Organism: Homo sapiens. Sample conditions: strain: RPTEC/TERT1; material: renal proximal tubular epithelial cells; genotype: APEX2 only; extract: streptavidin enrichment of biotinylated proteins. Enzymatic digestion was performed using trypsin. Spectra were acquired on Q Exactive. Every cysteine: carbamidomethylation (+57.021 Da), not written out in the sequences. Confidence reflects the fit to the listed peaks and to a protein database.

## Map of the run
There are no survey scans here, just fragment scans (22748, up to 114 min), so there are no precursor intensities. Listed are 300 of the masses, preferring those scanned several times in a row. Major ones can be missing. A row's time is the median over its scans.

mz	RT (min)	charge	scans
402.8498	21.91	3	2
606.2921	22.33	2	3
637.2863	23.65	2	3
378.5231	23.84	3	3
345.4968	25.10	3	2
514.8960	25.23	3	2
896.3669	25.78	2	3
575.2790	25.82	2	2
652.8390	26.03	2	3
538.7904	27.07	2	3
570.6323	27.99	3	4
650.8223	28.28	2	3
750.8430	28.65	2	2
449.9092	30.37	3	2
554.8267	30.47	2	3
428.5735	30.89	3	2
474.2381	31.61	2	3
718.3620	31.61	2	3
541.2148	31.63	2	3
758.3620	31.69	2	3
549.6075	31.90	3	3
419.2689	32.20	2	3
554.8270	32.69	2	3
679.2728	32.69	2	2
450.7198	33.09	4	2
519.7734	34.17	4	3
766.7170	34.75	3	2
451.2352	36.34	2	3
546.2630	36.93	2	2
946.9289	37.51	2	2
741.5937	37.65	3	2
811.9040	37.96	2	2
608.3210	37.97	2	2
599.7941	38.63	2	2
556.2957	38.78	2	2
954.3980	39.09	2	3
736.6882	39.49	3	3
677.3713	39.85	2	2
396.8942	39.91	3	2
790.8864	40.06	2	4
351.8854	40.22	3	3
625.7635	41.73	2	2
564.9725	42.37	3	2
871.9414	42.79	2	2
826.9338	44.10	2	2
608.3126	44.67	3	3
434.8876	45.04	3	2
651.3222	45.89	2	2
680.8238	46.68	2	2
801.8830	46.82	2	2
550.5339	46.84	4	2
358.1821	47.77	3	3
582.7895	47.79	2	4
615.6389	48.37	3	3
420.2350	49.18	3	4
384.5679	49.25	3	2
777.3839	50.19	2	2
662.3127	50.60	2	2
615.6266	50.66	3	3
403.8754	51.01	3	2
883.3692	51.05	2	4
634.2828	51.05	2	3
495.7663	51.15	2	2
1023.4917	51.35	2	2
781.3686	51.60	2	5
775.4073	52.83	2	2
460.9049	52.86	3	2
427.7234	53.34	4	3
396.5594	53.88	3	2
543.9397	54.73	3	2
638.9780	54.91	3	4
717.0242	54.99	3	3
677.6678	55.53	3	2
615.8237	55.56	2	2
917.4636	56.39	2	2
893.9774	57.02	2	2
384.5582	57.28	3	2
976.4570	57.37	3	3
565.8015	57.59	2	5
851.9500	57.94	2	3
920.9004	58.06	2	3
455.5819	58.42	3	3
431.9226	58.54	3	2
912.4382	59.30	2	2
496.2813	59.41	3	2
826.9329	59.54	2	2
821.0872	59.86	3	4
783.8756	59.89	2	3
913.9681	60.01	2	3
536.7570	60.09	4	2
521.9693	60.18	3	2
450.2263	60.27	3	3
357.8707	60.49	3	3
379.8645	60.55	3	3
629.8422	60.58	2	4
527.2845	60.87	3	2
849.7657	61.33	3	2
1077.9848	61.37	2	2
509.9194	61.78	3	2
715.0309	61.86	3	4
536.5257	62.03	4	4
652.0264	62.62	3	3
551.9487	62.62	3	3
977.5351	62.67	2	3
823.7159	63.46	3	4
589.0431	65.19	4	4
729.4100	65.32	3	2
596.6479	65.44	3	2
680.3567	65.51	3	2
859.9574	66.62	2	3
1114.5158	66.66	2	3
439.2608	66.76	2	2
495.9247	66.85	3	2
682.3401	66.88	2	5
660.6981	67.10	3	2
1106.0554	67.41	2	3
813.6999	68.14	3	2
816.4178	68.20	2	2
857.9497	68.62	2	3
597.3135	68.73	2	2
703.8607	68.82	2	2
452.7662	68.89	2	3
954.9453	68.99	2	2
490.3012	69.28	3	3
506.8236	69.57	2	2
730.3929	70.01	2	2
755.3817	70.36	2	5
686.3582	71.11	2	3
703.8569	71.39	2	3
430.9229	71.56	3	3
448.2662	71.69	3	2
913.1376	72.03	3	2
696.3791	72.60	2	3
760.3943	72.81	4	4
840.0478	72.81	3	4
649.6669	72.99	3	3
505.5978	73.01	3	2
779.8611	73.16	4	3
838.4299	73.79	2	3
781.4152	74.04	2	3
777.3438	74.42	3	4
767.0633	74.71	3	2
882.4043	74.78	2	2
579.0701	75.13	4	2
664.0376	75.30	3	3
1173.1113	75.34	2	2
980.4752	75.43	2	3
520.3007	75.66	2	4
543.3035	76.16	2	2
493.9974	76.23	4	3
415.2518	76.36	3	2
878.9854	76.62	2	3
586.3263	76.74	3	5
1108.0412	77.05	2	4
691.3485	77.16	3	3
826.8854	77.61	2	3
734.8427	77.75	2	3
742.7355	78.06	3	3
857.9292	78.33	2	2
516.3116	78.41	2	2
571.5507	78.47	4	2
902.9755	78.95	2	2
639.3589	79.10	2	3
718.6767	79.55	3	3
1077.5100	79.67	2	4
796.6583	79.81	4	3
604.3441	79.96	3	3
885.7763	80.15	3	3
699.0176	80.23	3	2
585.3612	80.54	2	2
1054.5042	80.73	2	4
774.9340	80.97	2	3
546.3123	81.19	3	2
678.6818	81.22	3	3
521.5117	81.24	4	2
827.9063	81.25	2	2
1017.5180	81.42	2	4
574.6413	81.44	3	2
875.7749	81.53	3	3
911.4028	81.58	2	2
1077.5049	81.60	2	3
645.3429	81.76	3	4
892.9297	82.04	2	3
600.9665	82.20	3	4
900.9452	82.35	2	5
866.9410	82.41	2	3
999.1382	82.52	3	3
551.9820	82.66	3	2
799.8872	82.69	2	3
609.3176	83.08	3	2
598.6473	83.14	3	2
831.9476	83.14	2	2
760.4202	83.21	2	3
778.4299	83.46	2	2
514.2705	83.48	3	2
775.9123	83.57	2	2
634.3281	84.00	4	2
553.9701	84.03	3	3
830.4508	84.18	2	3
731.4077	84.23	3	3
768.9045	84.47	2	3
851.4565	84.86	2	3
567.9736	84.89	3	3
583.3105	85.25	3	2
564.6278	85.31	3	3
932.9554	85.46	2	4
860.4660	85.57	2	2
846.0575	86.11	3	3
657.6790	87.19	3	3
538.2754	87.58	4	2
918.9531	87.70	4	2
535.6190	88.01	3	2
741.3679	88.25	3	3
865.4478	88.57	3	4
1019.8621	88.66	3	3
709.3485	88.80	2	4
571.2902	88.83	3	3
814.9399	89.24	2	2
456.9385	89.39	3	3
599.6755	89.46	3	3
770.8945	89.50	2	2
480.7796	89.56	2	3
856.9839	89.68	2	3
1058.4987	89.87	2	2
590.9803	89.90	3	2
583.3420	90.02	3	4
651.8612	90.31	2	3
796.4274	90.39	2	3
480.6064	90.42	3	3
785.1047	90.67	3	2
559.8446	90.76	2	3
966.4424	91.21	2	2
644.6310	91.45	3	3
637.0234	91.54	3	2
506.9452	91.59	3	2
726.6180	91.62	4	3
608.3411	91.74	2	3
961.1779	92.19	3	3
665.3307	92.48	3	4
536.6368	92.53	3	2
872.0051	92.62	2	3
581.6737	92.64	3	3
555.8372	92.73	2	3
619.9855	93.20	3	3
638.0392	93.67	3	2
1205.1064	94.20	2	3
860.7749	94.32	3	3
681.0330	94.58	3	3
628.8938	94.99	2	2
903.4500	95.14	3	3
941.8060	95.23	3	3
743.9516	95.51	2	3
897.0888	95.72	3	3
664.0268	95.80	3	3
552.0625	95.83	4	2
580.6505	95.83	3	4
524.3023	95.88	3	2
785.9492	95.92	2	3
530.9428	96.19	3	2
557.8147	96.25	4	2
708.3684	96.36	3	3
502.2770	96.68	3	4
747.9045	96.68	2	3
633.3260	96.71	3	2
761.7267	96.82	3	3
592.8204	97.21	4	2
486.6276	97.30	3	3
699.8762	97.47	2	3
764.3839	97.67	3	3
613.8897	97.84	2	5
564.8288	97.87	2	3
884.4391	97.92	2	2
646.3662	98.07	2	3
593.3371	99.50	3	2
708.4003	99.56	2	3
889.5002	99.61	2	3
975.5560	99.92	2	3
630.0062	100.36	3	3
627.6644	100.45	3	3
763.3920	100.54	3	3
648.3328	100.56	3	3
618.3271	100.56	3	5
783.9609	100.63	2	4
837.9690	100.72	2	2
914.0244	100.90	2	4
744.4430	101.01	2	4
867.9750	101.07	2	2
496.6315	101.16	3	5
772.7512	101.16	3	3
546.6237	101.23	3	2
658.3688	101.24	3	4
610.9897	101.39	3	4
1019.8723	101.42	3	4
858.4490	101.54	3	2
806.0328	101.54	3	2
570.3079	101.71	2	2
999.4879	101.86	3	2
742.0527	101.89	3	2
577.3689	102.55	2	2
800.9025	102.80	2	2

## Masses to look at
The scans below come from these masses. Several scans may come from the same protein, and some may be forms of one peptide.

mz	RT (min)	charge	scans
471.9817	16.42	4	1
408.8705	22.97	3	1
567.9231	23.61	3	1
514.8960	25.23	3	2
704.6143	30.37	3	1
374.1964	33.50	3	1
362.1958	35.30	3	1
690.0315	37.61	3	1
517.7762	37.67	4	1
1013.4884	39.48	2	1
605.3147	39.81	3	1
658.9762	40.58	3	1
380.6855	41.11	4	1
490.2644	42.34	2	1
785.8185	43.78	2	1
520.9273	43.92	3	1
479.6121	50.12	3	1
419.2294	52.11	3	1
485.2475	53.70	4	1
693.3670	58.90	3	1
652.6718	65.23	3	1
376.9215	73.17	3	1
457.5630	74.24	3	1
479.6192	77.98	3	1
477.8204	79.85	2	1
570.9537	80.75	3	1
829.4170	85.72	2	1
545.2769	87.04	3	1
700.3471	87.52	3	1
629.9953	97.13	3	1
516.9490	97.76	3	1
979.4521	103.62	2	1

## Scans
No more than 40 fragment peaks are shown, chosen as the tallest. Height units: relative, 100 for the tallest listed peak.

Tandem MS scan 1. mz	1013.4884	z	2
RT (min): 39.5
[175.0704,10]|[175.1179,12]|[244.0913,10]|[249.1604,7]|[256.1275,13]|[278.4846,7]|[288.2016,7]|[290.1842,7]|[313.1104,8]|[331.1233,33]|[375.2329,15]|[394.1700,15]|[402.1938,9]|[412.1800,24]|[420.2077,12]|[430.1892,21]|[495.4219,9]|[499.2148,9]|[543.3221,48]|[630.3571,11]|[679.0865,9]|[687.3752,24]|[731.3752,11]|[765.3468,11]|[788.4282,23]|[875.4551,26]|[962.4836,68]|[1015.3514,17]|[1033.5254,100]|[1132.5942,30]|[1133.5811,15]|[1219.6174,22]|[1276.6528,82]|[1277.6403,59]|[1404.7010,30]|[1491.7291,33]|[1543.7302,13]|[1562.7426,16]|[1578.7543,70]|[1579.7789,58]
Peptide: SSSSVSSQGSVASSTGSPASIR (0.99)
Annotated peaks: 175.0704 b2, 175.1179 y1, 244.0913 b3-H2O, 256.1275 internal SPA, 288.2016 y2, 331.1233 b4-H2O, 375.2329 y3, 402.1938 internal VSSQ, 430.1892 b5-H2O, 543.3221 y5, 630.3571 y6, 687.3752 y7, 788.4282 y8, 875.4551 y9, 962.4836 y10, 1033.5254 y11, 1132.5942 y12, 1219.6174 y13, 1276.6528 y14, 1404.7010 y15, 1491.7291 y16, 1578.7543 y17

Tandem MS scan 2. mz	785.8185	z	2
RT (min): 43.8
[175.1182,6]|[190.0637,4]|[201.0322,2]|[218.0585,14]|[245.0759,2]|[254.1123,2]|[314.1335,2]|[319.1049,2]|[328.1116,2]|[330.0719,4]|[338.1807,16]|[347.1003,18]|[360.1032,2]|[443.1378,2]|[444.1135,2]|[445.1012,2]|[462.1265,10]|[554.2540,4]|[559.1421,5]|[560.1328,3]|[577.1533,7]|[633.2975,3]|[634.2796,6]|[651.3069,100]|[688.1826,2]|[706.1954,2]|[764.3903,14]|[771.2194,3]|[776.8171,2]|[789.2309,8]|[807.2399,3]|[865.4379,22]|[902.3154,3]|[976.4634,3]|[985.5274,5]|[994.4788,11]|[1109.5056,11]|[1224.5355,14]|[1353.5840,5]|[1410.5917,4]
Peptide: CGEDDETIPSEYR (0.99)
Annotated peaks: 175.1182 y1, 190.0637 a2, 218.0585 b2, 245.0759 internal ED, 314.1335 internal PSE, 319.1049 a3, 338.1807 y2, 347.1003 b3, 360.1032 internal EDD, 444.1135 b4-H2O, 462.1265 b4, 554.2540 y4, 559.1421 b5-H2O, 577.1533 b5, 633.2975 y5-H2O, 634.2796 y5-NH3, 651.3069 y5, 688.1826 b6-H2O, 706.1954 b6, 764.3903 y6, 776.8171 p-H2O²⁺, 789.2309 b7-H2O, 807.2399 b7, 865.4379 y7, 902.3154 b8-H2O, 976.4634 y8-H2O, 994.4788 y8, 1109.5056 y9, 1224.5355 y10, 1353.5840 y11, 1410.5917 y12

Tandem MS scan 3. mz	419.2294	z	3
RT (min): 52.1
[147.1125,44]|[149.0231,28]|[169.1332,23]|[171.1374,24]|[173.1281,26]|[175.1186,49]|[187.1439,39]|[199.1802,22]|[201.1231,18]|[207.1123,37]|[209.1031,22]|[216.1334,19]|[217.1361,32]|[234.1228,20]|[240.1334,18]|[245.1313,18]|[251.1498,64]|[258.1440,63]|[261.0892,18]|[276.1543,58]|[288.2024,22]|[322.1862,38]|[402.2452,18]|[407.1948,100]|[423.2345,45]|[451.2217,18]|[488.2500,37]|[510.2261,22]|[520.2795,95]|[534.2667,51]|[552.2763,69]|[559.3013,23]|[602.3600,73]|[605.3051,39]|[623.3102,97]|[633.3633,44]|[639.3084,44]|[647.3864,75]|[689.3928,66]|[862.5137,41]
Peptide: IHAETALLMEK (0.99)
Annotated peaks: 147.1125 y1, 209.1031 internal HA, 217.1361 internal LM-CO, 245.1313 internal LM, 251.1498 b2, 258.1440 y2-H2O, 261.0892 internal ME, 276.1543 y2, 322.1862 b3, 407.1948 y3, 520.2795 y4, 534.2667 b5-H2O, 552.2763 b5, 605.3051 b6-H2O, 623.3102 b6, 633.3633 y5

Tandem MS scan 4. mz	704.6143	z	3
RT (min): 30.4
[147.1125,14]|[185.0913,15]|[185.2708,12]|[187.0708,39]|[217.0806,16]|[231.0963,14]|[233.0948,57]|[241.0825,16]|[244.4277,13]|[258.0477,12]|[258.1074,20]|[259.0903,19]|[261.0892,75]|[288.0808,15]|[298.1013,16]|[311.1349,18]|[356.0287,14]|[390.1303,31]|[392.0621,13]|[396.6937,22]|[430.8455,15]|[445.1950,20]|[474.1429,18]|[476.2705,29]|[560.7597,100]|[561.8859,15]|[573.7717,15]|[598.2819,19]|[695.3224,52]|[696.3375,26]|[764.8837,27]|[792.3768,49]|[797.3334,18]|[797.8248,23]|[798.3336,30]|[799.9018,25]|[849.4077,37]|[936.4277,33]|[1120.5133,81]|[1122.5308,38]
Peptide: MEEEGEDGDPSSGPPGPCHK (0.99)
Annotated peaks: 147.1125 y1, 185.0913 internal PS, 187.0708 internal EG, 231.0963 internal EE-CO, 233.0948 a2, 241.0825 internal EE-H2O, 259.0903 internal EE, 261.0892 b2, 288.0808 internal DGD, 390.1303 b3, 396.6937 y7²⁺, 560.7597 y11²⁺, 598.2819 y5, 695.3224 y6, 792.3768 y7, 797.3334 y16²⁺, 849.4077 y8, 936.4277 y9, 1120.5133 y11

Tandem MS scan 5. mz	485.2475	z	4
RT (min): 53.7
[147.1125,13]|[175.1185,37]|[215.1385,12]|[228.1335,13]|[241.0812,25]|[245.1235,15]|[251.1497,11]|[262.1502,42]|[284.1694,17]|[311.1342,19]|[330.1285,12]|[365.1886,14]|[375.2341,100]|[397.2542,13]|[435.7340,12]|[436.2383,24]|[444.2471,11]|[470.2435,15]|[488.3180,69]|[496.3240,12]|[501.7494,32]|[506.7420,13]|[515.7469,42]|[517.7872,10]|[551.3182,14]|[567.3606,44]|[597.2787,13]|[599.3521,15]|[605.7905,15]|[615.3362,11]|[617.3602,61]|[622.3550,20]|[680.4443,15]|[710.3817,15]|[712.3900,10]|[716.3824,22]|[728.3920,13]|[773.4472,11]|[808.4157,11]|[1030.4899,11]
Peptide: VQHLHTPGCYQELLSR (0.99)
Annotated peaks: 175.1185 y1, 228.1335 b2, 245.1235 y2-NH3, 251.1497 internal HL, 262.1502 y2, 365.1886 b3, 375.2341 y3, 435.7340 b8²⁺, 488.3180 y4, 506.7420 b9-H2O²⁺, 515.7469 b9²⁺, 597.2787 b10²⁺, 599.3521 y5-H2O, 615.3362 b5, 617.3602 y5, 716.3824 b6, 728.3920 y6-NH3, 1030.4899 b9

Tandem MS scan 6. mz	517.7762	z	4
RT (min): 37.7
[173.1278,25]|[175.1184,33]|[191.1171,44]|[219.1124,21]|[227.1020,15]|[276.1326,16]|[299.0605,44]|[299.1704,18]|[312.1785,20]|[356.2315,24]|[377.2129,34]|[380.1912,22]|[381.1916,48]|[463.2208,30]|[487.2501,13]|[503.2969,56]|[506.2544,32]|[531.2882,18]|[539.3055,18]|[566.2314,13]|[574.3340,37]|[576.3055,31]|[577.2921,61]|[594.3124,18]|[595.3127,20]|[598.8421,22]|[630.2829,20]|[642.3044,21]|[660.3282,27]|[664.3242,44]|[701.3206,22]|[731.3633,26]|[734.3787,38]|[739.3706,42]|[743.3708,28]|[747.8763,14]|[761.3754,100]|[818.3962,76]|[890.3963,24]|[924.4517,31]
Peptide: KVQFAPEKPGPQPSAETTR (0.99)
Annotated peaks: 175.1184 y1, 191.1171 internal FA-CO, 219.1124 internal FA, 227.1020 internal PE, 276.1326 internal QF, 356.2315 b3, 377.2129 y3, 380.1912 internal PGPQ, 381.1916 y7²⁺, 503.2969 b4, 506.2544 y4, 574.3340 b5, 577.2921 y5, 664.3242 y6, 739.3706 y14-NH3²⁺, 743.3708 y7-H2O, 747.8763 y14²⁺, 761.3754 y7

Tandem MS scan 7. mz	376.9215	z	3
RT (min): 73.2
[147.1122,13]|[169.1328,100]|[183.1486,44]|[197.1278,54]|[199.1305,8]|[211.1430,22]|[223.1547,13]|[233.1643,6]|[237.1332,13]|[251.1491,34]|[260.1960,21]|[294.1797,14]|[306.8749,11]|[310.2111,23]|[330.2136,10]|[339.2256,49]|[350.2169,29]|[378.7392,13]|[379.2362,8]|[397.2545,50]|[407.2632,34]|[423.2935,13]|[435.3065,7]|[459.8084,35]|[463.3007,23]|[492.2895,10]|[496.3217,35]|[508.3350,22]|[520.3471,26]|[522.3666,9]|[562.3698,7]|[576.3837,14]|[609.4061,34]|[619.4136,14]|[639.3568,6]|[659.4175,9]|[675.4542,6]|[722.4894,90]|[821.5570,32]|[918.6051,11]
Peptide: LPPVLLVHLK (0.90) / LPPVLVLHLK (0.10)
Different peptides fit this precursor.
Annotated peaks for the leading candidate: 147.1122 y1, 169.1328 internal PV-CO, 183.1486 a2, 197.1278 internal PV, 199.1305 y3²⁺, 211.1430 b2, 223.1547 internal HL-CO, 237.1332 internal VH, 251.1491 internal HL, 260.1960 y2, 294.1797 internal PPV, 306.8749 y8³⁺, 310.2111 internal PVL, 339.2256 y9³⁺, 350.2169 internal LVH, 397.2545 y3, 407.2632 b4, 423.2935 internal PVLL, 459.8084 y8²⁺, 463.3007 internal LLVH, 496.3217 y4, 508.3350 y9²⁺, 520.3471 b5, 522.3666 internal PVLLV, 609.4061 y5, 619.4136 internal PPVLLV, 659.4175 internal PVLLVH, 722.4894 y6, 821.5570 y7, 918.6051 y8

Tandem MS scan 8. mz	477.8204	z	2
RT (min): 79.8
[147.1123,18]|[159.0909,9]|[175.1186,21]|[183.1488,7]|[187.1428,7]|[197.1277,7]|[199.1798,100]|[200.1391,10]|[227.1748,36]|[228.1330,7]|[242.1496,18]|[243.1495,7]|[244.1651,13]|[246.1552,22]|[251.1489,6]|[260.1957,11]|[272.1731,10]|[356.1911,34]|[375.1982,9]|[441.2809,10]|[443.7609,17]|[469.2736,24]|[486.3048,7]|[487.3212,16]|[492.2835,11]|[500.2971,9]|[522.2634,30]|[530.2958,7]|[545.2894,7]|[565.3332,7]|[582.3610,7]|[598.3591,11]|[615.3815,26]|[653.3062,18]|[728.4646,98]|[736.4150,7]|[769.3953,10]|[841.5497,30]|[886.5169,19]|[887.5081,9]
Peptide: ILLQNLLK (0.80) / ILIQNLIK (0.15)
The I/L forms fit the peaks equally well.
Annotated peaks for the leading candidate: 147.1123 y1, 199.1798 a2, 200.1391 internal NL-CO, 227.1748 b2, 228.1330 internal NL, 242.1496 internal LQ, 244.1651 y4²⁺, 260.1957 y2, 356.1911 internal LQN, 469.2736 internal LLQN, 487.3212 y4, 565.3332 b5-NH3, 582.3610 b5, 598.3591 y5-NH3, 615.3815 y5, 728.4646 y6, 841.5497 y7

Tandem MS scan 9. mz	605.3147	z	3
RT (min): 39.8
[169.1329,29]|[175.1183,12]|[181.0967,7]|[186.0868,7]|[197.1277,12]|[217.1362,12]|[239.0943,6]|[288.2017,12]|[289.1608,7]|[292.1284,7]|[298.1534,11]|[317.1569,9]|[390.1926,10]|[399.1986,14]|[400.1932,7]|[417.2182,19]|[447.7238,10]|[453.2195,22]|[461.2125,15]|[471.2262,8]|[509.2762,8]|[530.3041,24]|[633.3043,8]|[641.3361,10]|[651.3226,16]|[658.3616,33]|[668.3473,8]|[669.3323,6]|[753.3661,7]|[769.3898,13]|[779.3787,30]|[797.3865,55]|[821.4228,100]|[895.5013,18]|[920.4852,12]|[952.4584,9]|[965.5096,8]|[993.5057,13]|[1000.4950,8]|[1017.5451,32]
Peptide: EGQRPTQPVYQIQNR (0.99)
Annotated peaks: 169.1329 internal PV-CO, 175.1183 y1, 186.0868 internal GQ, 197.1277 internal PV, 289.1608 y2, 292.1284 internal YQ, 390.1926 b7-H2O²⁺, 399.1986 b7²⁺, 400.1932 y3-NH3, 417.2182 y3, 447.7238 b8²⁺, 453.2195 b4-H2O, 471.2262 b4, 509.2762 y8²⁺, 530.3041 y4, 641.3361 y5-NH3, 651.3226 b6-H2O, 658.3616 y5, 669.3323 b6, 769.3898 a7, 779.3787 b7-H2O, 797.3865 b7, 821.4228 y6, 920.4852 y7, 965.5096 a9, 993.5057 b9, 1017.5451 y8

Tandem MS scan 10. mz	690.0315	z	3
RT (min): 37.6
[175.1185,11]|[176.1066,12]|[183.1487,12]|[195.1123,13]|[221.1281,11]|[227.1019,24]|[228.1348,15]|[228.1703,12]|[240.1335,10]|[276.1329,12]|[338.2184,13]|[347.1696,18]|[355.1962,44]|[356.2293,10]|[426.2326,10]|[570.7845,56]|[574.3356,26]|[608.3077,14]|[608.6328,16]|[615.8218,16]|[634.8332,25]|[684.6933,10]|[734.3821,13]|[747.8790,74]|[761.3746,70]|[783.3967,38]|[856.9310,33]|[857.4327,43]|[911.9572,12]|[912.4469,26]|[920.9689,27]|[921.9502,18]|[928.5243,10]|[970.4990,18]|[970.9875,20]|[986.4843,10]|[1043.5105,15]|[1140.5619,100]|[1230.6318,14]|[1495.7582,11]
Same neutral mass as scan 6, in a different charge state and at about the same time. Shared peaks include scan 6's b3, b5, y1, y7 and y14²⁺.
Peptide: KVQFAPEKPGPQPSAETTR (0.99)
Annotated peaks: 175.1185 y1, 227.1019 internal PE, 228.1348 internal VQ, 228.1703 b2, 276.1329 internal QF, 338.2184 b3-H2O, 347.1696 internal QFA, 355.1962 internal PEK, 356.2293 b3, 426.2326 internal APEK, 570.7845 y11²⁺, 574.3356 b5, 634.8332 y12²⁺, 747.8790 y14²⁺, 761.3746 y7, 783.3967 y15²⁺, 856.9310 y16²⁺, 857.4327 y16²⁺ M+1, 911.9572 y17-H2O²⁺, 912.4469 y17-NH3²⁺, 920.9689 y17²⁺, 928.5243 b8, 970.4990 y18²⁺, 986.4843 y9, 1043.5105 y10, 1140.5619 y11

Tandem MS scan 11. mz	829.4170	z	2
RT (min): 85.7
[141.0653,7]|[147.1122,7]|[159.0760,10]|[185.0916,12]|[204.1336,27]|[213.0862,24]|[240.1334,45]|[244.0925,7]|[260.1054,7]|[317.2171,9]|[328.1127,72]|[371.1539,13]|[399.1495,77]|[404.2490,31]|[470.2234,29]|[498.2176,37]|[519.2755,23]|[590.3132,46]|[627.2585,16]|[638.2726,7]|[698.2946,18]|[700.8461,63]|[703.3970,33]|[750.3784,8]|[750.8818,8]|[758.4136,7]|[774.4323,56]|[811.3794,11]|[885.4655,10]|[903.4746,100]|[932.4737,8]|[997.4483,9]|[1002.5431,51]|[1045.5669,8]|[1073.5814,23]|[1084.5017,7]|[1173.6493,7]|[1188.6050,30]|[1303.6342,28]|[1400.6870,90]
Peptide: GTVPDDAVEALADSLGK (0.99)
Annotated peaks: 141.0653 b2-H2O, 147.1122 y1, 159.0760 b2, 185.0916 internal PD-CO, 204.1336 y2, 213.0862 internal PD, 240.1334 b3-H2O, 317.2171 y3, 328.1127 internal PDD, 399.1495 internal PDDA, 404.2490 y4, 470.2234 b5, 498.2176 internal PDDAV, 519.2755 y5, 590.3132 y6, 627.2585 internal PDDAVE, 638.2726 b7-H2O, 700.8461 y14²⁺, 703.3970 y7, 750.3784 y15²⁺, 750.8818 y15²⁺ M+1, 774.4323 y8, 885.4655 y9-H2O, 903.4746 y9, 1002.5431 y10, 1073.5814 y11, 1188.6050 y12, 1303.6342 y13, 1400.6870 y14

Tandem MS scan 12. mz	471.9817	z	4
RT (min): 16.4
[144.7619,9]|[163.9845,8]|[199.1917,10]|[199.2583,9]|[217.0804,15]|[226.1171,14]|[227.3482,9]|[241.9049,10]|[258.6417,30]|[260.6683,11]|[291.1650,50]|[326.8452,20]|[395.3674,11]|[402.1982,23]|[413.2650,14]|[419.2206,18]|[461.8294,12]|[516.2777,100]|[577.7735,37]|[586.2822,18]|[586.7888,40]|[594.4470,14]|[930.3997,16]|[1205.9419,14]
Peptide: IKSESTNHEQQSPQSGK (0.90)
Annotated peaks: 217.0804 internal SE, 226.1171 internal PQ, 258.6417 y5²⁺, 291.1650 y3, 402.1982 y4-NH3, 419.2206 y4, 516.2777 y5, 577.7735 b10²⁺, 586.2822 y6-NH3

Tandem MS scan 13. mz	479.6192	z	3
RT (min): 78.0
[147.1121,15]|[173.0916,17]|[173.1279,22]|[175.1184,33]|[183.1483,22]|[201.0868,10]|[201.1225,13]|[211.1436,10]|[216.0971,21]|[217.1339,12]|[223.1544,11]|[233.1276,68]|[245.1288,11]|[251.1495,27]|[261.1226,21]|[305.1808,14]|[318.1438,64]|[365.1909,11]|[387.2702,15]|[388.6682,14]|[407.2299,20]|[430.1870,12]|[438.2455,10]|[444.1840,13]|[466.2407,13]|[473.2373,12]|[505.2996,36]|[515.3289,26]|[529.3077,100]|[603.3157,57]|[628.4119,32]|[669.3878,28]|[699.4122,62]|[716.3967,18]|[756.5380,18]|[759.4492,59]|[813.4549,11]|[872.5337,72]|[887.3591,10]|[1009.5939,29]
Peptide: VTNLHLMLQLVR (0.99)
Annotated peaks: 173.1279 a2, 175.1184 y1, 201.1225 b2, 365.1909 internal NLH, 387.2702 y3, 466.2407 internal TNLH, 505.2996 y8²⁺, 515.3289 y4, 628.4119 y5, 669.3878 y11²⁺, 759.4492 y6, 872.5337 y7, 1009.5939 y8

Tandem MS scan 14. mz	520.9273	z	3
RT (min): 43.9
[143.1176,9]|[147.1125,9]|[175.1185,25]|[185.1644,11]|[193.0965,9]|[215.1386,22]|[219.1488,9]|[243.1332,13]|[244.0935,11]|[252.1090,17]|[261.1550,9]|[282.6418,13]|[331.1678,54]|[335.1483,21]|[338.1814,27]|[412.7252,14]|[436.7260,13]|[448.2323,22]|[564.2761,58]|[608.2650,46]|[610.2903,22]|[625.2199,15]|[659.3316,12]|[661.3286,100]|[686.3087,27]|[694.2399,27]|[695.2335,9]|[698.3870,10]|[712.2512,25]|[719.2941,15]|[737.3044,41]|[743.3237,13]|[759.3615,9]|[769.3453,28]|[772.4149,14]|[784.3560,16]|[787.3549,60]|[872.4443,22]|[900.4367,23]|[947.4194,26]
Peptide: LGERDDTIPPEYR (0.99)
Annotated peaks: 143.1176 a2, 175.1185 y1, 215.1386 internal TI, 282.6418 y4²⁺, 331.1678 y5²⁺, 335.1483 b6-NH3²⁺, 338.1814 y2, 564.2761 y4, 661.3286 y5, 686.3087 b6, 759.3615 a7, 769.3453 b7-H2O, 787.3549 b7, 872.4443 a8, 900.4367 b8
Apparently also in the isolation window: NHDEESLECLCR (3+, m/z 521.22): 252.1090 b2, 448.2323 y3, 608.2650 y4, 625.2199 b5, 712.2512 b6, 737.3044 y5

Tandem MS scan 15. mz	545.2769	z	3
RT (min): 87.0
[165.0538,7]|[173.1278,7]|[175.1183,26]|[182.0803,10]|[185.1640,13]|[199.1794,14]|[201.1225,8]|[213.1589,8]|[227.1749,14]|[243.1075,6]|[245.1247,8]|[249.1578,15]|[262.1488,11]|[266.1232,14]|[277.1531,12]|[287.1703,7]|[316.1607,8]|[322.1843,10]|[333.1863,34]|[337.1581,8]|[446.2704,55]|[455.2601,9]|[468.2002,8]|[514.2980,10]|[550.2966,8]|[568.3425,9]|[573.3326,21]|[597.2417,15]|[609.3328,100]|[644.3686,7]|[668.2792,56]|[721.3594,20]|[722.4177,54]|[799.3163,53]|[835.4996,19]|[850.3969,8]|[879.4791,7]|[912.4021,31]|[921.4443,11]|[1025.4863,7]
Peptide: HQAMEAMLLYLASR (0.99)
Annotated peaks: 175.1183 y1, 199.1794 internal LL-CO, 227.1749 internal LL, 245.1247 y2-NH3, 249.1578 internal LY-CO, 262.1488 y2, 266.1232 b2, 277.1531 internal LY, 316.1607 y3-NH3, 333.1863 y3, 337.1581 b3, 446.2704 y4, 468.2002 b4, 597.2417 b5, 609.3328 y5, 668.2792 b6, 722.4177 y6, 799.3163 b7, 835.4996 y7, 912.4021 b8, 1025.4863 b9

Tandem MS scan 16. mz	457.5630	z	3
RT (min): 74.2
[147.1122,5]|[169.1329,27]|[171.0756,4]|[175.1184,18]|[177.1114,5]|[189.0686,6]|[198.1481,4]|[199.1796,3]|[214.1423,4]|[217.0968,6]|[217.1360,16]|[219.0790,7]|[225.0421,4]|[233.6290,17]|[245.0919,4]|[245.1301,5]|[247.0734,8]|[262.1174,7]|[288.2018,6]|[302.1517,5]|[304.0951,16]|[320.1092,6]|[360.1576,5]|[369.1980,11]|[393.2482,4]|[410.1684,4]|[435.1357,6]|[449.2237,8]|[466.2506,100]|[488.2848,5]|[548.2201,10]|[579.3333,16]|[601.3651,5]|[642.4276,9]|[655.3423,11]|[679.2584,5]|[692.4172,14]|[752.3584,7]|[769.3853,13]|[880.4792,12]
Peptide: LMDMGMLLPGHR (0.99)
Annotated peaks: 175.1184 y1, 189.0686 internal MG, 217.1360 a2, 219.0790 internal MD-CO, 233.6290 y4²⁺, 245.1301 b2, 247.0734 internal MD, 302.1517 internal GML, 304.0951 internal DMG, 320.1092 internal MGM, 360.1576 b3, 369.1980 y3, 435.1357 internal MDMG, 449.2237 y4-NH3, 466.2506 y4, 548.2201 b5, 579.3333 y5, 679.2584 b6, 692.4172 y6, 880.4792 y8

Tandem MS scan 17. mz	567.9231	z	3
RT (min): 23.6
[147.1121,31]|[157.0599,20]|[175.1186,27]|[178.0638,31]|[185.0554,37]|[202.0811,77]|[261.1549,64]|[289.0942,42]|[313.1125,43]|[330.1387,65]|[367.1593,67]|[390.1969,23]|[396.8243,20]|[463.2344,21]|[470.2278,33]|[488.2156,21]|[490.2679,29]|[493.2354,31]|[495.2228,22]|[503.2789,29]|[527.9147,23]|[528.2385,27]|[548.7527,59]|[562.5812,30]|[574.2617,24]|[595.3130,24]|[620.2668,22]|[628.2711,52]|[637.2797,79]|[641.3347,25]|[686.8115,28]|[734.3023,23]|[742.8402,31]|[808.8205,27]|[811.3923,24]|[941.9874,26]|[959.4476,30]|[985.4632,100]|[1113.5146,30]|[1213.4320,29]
Peptide: SNQVCQSSGNHLENK (0.99)
Annotated peaks: 147.1121 y1, 185.0554 b2-NH3, 202.0811 b2, 261.1549 y2, 289.0942 internal CQ, 313.1125 b3-NH3, 330.1387 b3, 390.1969 y3, 493.2354 y9²⁺, 503.2789 y4, 548.7527 y10-NH3²⁺, 628.2711 y11-H2O²⁺, 637.2797 y11²⁺, 686.8115 y12²⁺, 985.4632 y9, 1113.5146 y10

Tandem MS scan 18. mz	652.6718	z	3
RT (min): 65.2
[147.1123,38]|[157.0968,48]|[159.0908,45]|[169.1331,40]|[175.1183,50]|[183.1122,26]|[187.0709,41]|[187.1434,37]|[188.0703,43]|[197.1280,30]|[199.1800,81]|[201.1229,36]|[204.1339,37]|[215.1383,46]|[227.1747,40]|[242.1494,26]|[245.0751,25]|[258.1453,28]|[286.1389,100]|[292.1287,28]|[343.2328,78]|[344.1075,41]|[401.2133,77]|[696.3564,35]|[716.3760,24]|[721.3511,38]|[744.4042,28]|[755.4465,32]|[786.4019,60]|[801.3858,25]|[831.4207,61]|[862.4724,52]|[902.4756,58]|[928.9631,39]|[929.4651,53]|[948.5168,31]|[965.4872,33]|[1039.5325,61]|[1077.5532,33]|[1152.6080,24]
Peptide: VGEVYQQLHAAMSQAPVK (0.99)
Annotated peaks: 147.1123 y1, 157.0968 b2, 258.1453 a3, 286.1389 b3, 343.2328 y3, 696.3564 y13-NH3²⁺, 786.4019 y14²⁺, 902.4756 y9, 928.9631 y17²⁺, 929.4651 y17²⁺ M+1, 1039.5325 y10, 1152.6080 y11

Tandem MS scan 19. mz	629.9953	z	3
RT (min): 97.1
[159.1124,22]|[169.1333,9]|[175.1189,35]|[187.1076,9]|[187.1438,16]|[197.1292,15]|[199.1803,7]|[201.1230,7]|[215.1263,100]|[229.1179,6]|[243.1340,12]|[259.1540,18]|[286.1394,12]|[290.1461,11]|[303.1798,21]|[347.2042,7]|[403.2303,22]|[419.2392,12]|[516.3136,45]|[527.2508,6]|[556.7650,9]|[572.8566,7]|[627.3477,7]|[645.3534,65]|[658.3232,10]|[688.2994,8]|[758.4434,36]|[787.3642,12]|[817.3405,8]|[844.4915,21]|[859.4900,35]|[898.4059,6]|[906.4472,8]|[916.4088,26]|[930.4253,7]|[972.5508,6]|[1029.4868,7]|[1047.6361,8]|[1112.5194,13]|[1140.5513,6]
Peptide: VPASMTAEELTLEILDR (0.99)
Annotated peaks: 169.1333 a2, 175.1189 y1, 197.1292 b2, 201.1230 internal LD-CO, 229.1179 internal LD, 243.1340 internal EL, 290.1461 y2, 403.2303 y3, 516.3136 y4, 627.3477 y5-H2O, 645.3534 y5, 658.3232 b7, 758.4434 y6, 787.3642 b8, 859.4900 y7, 898.4059 b9-H2O, 916.4088 b9, 1029.4868 b10, 1112.5194 b11-H2O

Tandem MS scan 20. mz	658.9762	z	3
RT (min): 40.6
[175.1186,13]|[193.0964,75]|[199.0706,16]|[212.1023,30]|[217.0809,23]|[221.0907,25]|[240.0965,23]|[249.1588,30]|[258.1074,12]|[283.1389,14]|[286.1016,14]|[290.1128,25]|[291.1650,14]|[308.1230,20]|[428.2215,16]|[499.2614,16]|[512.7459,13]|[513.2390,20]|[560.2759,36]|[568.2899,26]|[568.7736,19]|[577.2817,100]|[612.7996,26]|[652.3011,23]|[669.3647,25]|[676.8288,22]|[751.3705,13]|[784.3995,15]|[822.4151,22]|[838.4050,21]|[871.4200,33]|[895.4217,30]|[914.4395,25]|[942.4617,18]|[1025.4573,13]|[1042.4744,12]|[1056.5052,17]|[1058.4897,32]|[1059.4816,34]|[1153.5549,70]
Peptide: GYSESVGAAPNASDGLAHSGK (0.99)
Annotated peaks: 193.0964 a2, 199.0706 internal SE-H2O, 212.1023 internal PN, 217.0809 internal SE, 221.0907 b2, 283.1389 internal APN, 290.1128 b3-H2O, 291.1650 y3, 308.1230 b3, 428.2215 y4, 499.2614 y5, 568.7736 y12-NH3²⁺, 577.2817 y12²⁺, 612.7996 y13²⁺, 669.3647 y7, 676.8288 y15²⁺, 784.3995 y8, 871.4200 y9, 942.4617 y10, 1056.5052 y11, 1153.5549 y12

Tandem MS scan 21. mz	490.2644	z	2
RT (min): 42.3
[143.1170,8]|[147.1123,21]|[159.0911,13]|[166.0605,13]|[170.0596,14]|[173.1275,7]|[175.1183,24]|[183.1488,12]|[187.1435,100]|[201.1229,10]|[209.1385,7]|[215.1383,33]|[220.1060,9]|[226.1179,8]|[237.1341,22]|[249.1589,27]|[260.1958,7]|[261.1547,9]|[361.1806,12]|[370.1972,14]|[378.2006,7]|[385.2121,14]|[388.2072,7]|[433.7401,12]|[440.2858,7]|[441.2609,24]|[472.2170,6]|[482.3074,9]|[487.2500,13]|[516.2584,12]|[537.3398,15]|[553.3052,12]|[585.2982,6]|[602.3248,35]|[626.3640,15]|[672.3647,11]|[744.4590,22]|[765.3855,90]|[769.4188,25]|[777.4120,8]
Peptide: TLYIQGER (0.95)
Annotated peaks: 175.1183 y1, 187.1435 a2, 215.1383 b2, 361.1806 y3, 378.2006 b3, 472.2170 y4-NH3, 585.2982 y5-NH3, 602.3248 y5, 765.3855 y6

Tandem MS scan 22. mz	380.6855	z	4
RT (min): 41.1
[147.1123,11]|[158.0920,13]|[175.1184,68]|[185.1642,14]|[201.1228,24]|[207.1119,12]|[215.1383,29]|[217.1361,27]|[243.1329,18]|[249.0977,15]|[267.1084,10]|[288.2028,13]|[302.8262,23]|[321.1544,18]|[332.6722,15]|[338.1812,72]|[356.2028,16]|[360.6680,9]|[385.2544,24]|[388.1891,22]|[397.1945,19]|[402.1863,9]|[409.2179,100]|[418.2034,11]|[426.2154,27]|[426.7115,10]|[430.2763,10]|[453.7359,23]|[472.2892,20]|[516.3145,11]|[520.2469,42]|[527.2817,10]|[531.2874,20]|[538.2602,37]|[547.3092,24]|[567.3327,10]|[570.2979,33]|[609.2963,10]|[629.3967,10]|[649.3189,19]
Peptide: IEHLKDDMEAYR (0.99)
Annotated peaks: 158.0920 y1-NH3, 175.1184 y1, 215.1383 a2, 243.1329 b2, 249.0977 internal EH-H2O, 267.1084 internal EH, 321.1544 y2-NH3, 338.1812 y2, 409.2179 y3, 426.2154 b7²⁺, 520.2469 y4-H2O, 538.2602 y4

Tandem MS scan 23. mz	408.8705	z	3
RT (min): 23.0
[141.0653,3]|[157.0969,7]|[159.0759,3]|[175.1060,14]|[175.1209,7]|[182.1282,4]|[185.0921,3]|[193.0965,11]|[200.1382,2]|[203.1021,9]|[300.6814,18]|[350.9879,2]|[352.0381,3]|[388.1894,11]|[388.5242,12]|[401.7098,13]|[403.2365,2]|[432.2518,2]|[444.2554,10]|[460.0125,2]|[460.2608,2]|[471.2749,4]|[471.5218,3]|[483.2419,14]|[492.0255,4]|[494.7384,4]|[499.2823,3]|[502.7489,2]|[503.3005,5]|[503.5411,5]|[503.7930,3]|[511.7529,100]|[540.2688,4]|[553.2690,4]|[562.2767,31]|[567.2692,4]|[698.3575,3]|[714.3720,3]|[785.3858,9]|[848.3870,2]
Peptide: TTGYSDRPTAR (0.99)
Annotated peaks: 141.0653 internal TG-H2O, 159.0759 internal TG, 175.1060 a2, 175.1209 y1, 185.0921 b2-H2O, 203.1021 b2, 300.6814 y5²⁺, 401.7098 y7²⁺, 444.2554 y4, 483.2419 y8²⁺, 502.7489 y9-H2O²⁺, 511.7529 y9²⁺, 553.2690 y10-H2O²⁺, 562.2767 y10²⁺, 698.3575 y6-NH3, 785.3858 y7-NH3

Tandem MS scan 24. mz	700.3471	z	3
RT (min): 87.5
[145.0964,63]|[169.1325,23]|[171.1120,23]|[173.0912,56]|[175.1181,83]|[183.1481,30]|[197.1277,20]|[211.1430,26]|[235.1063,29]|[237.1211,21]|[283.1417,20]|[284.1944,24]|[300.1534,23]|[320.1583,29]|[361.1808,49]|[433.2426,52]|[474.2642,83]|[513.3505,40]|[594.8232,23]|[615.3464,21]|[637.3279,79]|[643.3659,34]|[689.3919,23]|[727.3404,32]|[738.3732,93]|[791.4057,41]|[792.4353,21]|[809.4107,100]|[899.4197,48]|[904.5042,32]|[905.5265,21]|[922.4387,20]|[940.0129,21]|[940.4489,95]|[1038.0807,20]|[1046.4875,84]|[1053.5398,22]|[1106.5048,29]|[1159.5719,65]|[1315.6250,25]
Peptide: TAFVVEHDFIMATYLADR (0.99)
Annotated peaks: 145.0964 a2, 173.0912 b2, 175.1181 y1, 300.1534 internal LAD, 320.1583 b3, 361.1808 y3, 474.2642 y4, 637.3279 y5, 738.3732 y6, 791.4057 y7-H2O, 809.4107 y7, 899.4197 b8, 922.4387 y8-H2O, 940.4489 y8, 1046.4875 b9, 1053.5398 y9, 1159.5719 b10, 1315.6250 y11

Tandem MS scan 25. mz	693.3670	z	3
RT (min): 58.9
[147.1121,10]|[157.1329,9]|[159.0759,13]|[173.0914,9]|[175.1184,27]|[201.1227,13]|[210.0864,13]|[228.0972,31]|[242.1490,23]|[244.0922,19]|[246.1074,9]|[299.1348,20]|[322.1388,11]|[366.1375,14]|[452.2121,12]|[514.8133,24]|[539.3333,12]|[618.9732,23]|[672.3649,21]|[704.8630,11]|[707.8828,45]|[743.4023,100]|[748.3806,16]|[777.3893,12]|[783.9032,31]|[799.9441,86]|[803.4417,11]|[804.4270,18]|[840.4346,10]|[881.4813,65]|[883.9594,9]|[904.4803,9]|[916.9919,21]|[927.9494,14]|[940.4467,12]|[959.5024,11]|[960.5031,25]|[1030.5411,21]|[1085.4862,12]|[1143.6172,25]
Peptide: ASSAYLAAAEDKDRLELVR (0.99)
Annotated peaks: 159.0759 b2, 175.1184 y1, 228.0972 b3-H2O, 246.1074 b3, 299.1348 b4-H2O, 322.1388 internal SAY, 514.8133 y8²⁺, 672.3649 y11²⁺, 707.8828 y12²⁺, 743.4023 y13²⁺, 799.9441 y14²⁺, 881.4813 y15²⁺, 916.9919 y16²⁺, 960.5031 y17²⁺

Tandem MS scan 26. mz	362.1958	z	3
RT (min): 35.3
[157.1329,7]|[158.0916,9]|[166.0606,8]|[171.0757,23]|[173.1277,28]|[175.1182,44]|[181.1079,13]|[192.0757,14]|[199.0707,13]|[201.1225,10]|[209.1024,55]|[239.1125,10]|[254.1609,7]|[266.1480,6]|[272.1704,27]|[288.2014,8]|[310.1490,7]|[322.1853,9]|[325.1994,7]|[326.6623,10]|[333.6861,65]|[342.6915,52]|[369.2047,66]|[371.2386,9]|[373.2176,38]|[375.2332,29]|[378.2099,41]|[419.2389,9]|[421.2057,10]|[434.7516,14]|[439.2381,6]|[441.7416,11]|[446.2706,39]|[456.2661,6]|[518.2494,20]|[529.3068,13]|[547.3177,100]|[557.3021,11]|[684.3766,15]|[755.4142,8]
Peptide: ESLAHTASLR (0.99)
Annotated peaks: 158.0916 y1-NH3, 173.1277 internal SL-CO, 175.1182 y1, 181.1079 internal AH-CO, 199.0707 b2-H2O, 201.1225 internal SL, 209.1024 internal AH, 239.1125 internal HT, 288.2014 y2, 310.1490 internal AHT, 322.1853 internal LAH, 333.6861 y6-H2O²⁺, 342.6915 y6²⁺, 369.2047 y7-H2O²⁺, 375.2332 y3, 378.2099 y7²⁺, 434.7516 y8²⁺, 446.2706 y4, 529.3068 y5-H2O, 547.3177 y5, 684.3766 y6, 755.4142 y7

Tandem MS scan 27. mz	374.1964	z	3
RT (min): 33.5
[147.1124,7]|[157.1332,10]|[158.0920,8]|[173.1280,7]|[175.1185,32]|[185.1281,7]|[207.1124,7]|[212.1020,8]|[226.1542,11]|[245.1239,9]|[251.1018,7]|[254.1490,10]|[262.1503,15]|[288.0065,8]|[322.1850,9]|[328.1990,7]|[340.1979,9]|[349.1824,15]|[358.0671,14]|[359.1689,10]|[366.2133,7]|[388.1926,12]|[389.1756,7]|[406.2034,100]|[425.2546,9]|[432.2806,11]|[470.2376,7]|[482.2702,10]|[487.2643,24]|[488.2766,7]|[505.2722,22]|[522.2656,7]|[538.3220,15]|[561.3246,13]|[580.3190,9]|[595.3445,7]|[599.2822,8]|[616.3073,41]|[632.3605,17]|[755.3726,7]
Peptide: KPNFEVGSSR (0.99)
Annotated peaks: 158.0920 y1-NH3, 175.1185 y1, 212.1020 internal PN, 226.1542 b2, 245.1239 y2-NH3, 262.1503 y2, 322.1850 b3-H2O, 340.1979 b3, 349.1824 y3, 359.1689 internal PNF, 388.1926 y4-H2O, 389.1756 y4-NH3, 406.2034 y4, 470.2376 b4-NH3, 487.2643 b4, 505.2722 y5, 599.2822 b5-NH3, 616.3073 b5, 755.3726 b7-NH3

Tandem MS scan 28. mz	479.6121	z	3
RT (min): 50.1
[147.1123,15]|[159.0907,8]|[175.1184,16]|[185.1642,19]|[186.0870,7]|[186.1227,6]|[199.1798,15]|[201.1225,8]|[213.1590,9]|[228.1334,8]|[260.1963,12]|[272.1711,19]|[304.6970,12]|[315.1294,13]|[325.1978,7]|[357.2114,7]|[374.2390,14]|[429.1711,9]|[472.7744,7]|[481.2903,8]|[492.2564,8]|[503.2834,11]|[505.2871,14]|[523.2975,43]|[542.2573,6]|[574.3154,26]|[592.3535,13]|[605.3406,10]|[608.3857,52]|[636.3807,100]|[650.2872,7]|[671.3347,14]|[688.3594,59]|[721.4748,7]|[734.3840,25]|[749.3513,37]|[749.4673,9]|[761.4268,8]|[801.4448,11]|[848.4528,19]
Peptide: APRPTIINAENLK (0.99)
Annotated peaks: 147.1123 y1, 186.0870 internal NA, 228.1334 internal IN, 260.1963 y2, 315.1294 internal NAE, 325.1978 b3, 357.2114 y3-NH3, 374.2390 y3, 429.1711 internal NAEN, 503.2834 y4, 505.2871 b5-H2O, 523.2975 b5, 574.3154 y5, 608.3857 a6, 636.3807 b6, 671.3347 y6-NH3, 688.3594 y6, 721.4748 a7, 749.4673 b7, 801.4448 y7

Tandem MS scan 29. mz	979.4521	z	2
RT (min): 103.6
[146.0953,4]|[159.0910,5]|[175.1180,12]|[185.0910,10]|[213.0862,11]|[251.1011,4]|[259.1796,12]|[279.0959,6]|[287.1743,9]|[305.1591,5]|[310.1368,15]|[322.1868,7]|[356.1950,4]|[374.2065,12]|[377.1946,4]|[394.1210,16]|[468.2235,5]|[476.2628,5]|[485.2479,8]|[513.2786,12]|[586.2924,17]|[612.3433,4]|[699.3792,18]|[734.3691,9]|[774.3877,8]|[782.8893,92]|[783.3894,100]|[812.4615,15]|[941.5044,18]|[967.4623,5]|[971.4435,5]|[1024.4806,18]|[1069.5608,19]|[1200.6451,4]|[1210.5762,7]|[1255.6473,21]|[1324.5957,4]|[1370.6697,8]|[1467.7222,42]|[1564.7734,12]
Peptide: YDDPPDWQEILTYFR (0.99)
Annotated peaks: 159.0910 imm. W, 175.1180 y1, 185.0910 internal DP-CO, 213.0862 internal DP, 251.1011 a2, 279.0959 b2, 305.1591 y2-NH3, 310.1368 internal DPP, 322.1868 y2, 394.1210 b3, 468.2235 y3-NH3, 485.2479 y3, 586.2924 y4, 699.3792 y5, 734.3691 y11²⁺, 782.8893 y12²⁺, 783.3894 y12²⁺ M+1, 812.4615 y6, 941.5044 y7, 1069.5608 y8, 1255.6473 y9, 1370.6697 y10, 1467.7222 y11, 1564.7734 y12

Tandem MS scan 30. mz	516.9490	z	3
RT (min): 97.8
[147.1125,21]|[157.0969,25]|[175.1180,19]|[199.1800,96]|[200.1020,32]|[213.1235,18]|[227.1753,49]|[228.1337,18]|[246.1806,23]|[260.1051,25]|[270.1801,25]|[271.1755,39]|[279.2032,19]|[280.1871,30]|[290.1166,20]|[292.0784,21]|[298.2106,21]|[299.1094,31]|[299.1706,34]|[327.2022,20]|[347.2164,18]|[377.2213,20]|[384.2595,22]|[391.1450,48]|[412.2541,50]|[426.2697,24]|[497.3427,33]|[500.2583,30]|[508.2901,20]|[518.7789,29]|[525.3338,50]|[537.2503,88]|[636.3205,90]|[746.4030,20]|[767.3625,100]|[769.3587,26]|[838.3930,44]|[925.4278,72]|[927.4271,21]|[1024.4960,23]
Peptide: LLAAGVVSAMVCMVK (0.99)
Annotated peaks: 147.1125 y1, 157.0969 internal GV, 199.1800 a2, 200.1020 internal AAG, 227.1753 b2, 228.1337 internal AGV, 246.1806 y2, 260.1051 internal VC, 290.1166 internal SAM, 292.0784 internal CM, 298.2106 b3, 299.1706 internal AAGV, 327.2022 internal AGVV, 377.2213 y3, 391.1450 internal MVC, 426.2697 b5, 497.3427 a6, 525.3338 b6, 537.2503 y4, 636.3205 y5, 767.3625 y6, 838.3930 y7, 925.4278 y8, 1024.4960 y9

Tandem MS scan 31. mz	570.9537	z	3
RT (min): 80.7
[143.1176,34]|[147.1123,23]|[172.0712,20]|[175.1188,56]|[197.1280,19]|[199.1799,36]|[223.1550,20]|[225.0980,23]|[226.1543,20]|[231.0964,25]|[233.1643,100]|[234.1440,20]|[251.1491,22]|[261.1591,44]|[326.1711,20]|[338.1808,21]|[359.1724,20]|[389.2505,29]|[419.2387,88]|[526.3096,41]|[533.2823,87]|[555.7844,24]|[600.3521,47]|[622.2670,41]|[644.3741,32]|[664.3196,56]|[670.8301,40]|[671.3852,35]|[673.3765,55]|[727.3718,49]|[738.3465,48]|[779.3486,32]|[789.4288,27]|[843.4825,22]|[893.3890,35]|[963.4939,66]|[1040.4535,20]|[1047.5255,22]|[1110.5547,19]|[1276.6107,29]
Peptide: KLMNIAFNDMNPFR (0.99)
Annotated peaks: 175.1188 y1, 359.1724 internal LMN, 419.2387 y3, 533.2823 y4, 600.3521 b5, 664.3196 y5, 671.3852 b6, 779.3486 y6, 893.3890 y7, 1040.4535 y8, 1047.5255 b9

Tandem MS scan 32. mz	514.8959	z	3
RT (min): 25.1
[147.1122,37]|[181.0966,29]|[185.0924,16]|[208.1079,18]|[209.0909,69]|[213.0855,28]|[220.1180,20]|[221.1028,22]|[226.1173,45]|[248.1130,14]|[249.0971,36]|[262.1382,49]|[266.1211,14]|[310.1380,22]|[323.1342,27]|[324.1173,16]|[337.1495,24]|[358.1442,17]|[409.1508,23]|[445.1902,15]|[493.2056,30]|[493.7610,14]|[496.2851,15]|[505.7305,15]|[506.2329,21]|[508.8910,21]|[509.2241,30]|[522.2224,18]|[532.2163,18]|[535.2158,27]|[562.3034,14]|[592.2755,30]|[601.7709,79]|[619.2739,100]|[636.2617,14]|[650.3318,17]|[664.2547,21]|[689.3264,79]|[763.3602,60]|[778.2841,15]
Peptide: QPDPDENKPMEDK (0.99)
Annotated peaks: 147.1122 y1, 185.0924 internal PD-CO, 208.1079 b2-H2O, 209.0909 b2-NH3, 213.0855 internal PD, 226.1173 b2, 262.1382 y2, 310.1380 y5²⁺, 323.1342 b3-H2O, 324.1173 b3-NH3, 358.1442 internal PME, 508.8910 p-H2O³⁺, 509.2241 p-NH3³⁺, 522.2224 y4, 535.2158 b5-H2O, 601.7709 y10²⁺, 619.2739 y5, 664.2547 b6-H2O

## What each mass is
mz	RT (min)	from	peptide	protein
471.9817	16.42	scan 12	IKSESTNHEQQSPQSGK	USP8
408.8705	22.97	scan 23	TTGYSDRPTAR	ARFGAP3
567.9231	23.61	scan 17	SNQVCQSSGNHLENK	CCP110
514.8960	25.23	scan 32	QPDPDENKPMEDK	CAST
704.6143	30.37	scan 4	MEEEGEDGDPSSGPPGPCHK	AXIN1
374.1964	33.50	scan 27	KPNFEVGSSR	CIAPIN1
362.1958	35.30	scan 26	ESLAHTASLR	TBC1D2
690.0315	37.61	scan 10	KVQFAPEKPGPQPSAETTR	ARRB2
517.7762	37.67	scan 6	KVQFAPEKPGPQPSAETTR	ARRB2
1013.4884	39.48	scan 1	SSSSVSSQGSVASSTGSPASIR	FAM83D
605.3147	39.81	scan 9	EGQRPTQPVYQIQNR	SMG9
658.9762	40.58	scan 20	GYSESVGAAPNASDGLAHSGK	AXIN1
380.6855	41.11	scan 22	IEHLKDDMEAYR	TBC1D2
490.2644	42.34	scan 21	TLYIQGER	ARAP1
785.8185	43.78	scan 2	CGEDDETIPSEYR	CAST
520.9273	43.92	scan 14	LGERDDTIPPEYR	CAST
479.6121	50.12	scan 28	APRPTIINAENLK	PRRC2B
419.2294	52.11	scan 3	IHAETALLMEK	USP8
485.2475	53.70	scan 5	VQHLHTPGCYQELLSR	TBC1D2
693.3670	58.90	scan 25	ASSAYLAAAEDKDRLELVR	TBC1D2
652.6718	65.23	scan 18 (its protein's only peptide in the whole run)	VGEVYQQLHAAMSQAPVK	RHPN2 (rests on one peptide)
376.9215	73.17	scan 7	LPPVLLVHLK	USP8
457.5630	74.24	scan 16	LMDMGMLLPGHR	ARAP1
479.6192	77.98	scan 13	VTNLHLMLQLVR	USO1
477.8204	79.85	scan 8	ILLQNLLK (I or L uncertain)	USO1 (or a close relative)
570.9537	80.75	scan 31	KLMNIAFNDMNPFR	TBC1D2
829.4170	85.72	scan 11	GTVPDDAVEALADSLGK	CAST
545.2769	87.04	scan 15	HQAMEAMLLYLASR	ARAP1
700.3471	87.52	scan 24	TAFVVEHDFIMATYLADR	ABCE1
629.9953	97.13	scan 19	VPASMTAEELTLEILDR	ARAP1
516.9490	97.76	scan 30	LLAAGVVSAMVCMVK	UNC45A
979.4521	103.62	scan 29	YDDPPDWQEILTYFR	ABCE1

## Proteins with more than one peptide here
- Scans 2, 11, 14 and 32: 4 peptides of Calpastatin (CAST, P20810). These scans cover residues 328-340, 427-443, 582-594 and 607-619 of its 708 residues.
- Scans 3, 7 and 12: 3 peptides of Ubiquitin carboxyl-terminal hydrolase 8 (USP8, P40818). These scans cover residues 423-439, 465-475 and 1003-1012 of its 1118 residues.
- Scans 4 and 20: 2 peptides of Axin-1 (AXIN1, O15169). These scans cover residues 418-437 and 577-597 of its 862 residues.
- Scans 5, 22, 25, 26 and 31: 5 peptides of TBC1 domain family member 2A (TBC1D2, Q9BYX2). These scans cover residues 345-363, 384-393, 454-465, 643-658 and 861-874 of its 928 residues.
- Scans 8 and 13: 2 peptides of General vesicular transport factor p115 (USO1, O60763). These scans cover residues 234-241 and 277-288 of its 962 residues. 1 of the peptides could also come from a close relative.
- Scans 15, 16, 19 and 21: 4 peptides of Arf-GAP with Rho-GAP domain, ANK repeat and PH domain-containing protein 1 (ARAP1, Q96P48). These scans cover residues 46-57, 931-938, 1193-1209 and 1259-1272 of its 1450 residues.
- Scans 24 and 29: 2 peptides of ATP-binding cassette sub-family E member 1 (ABCE1, P61221). These scans cover residues 134-148 and 514-531 of its 599 residues.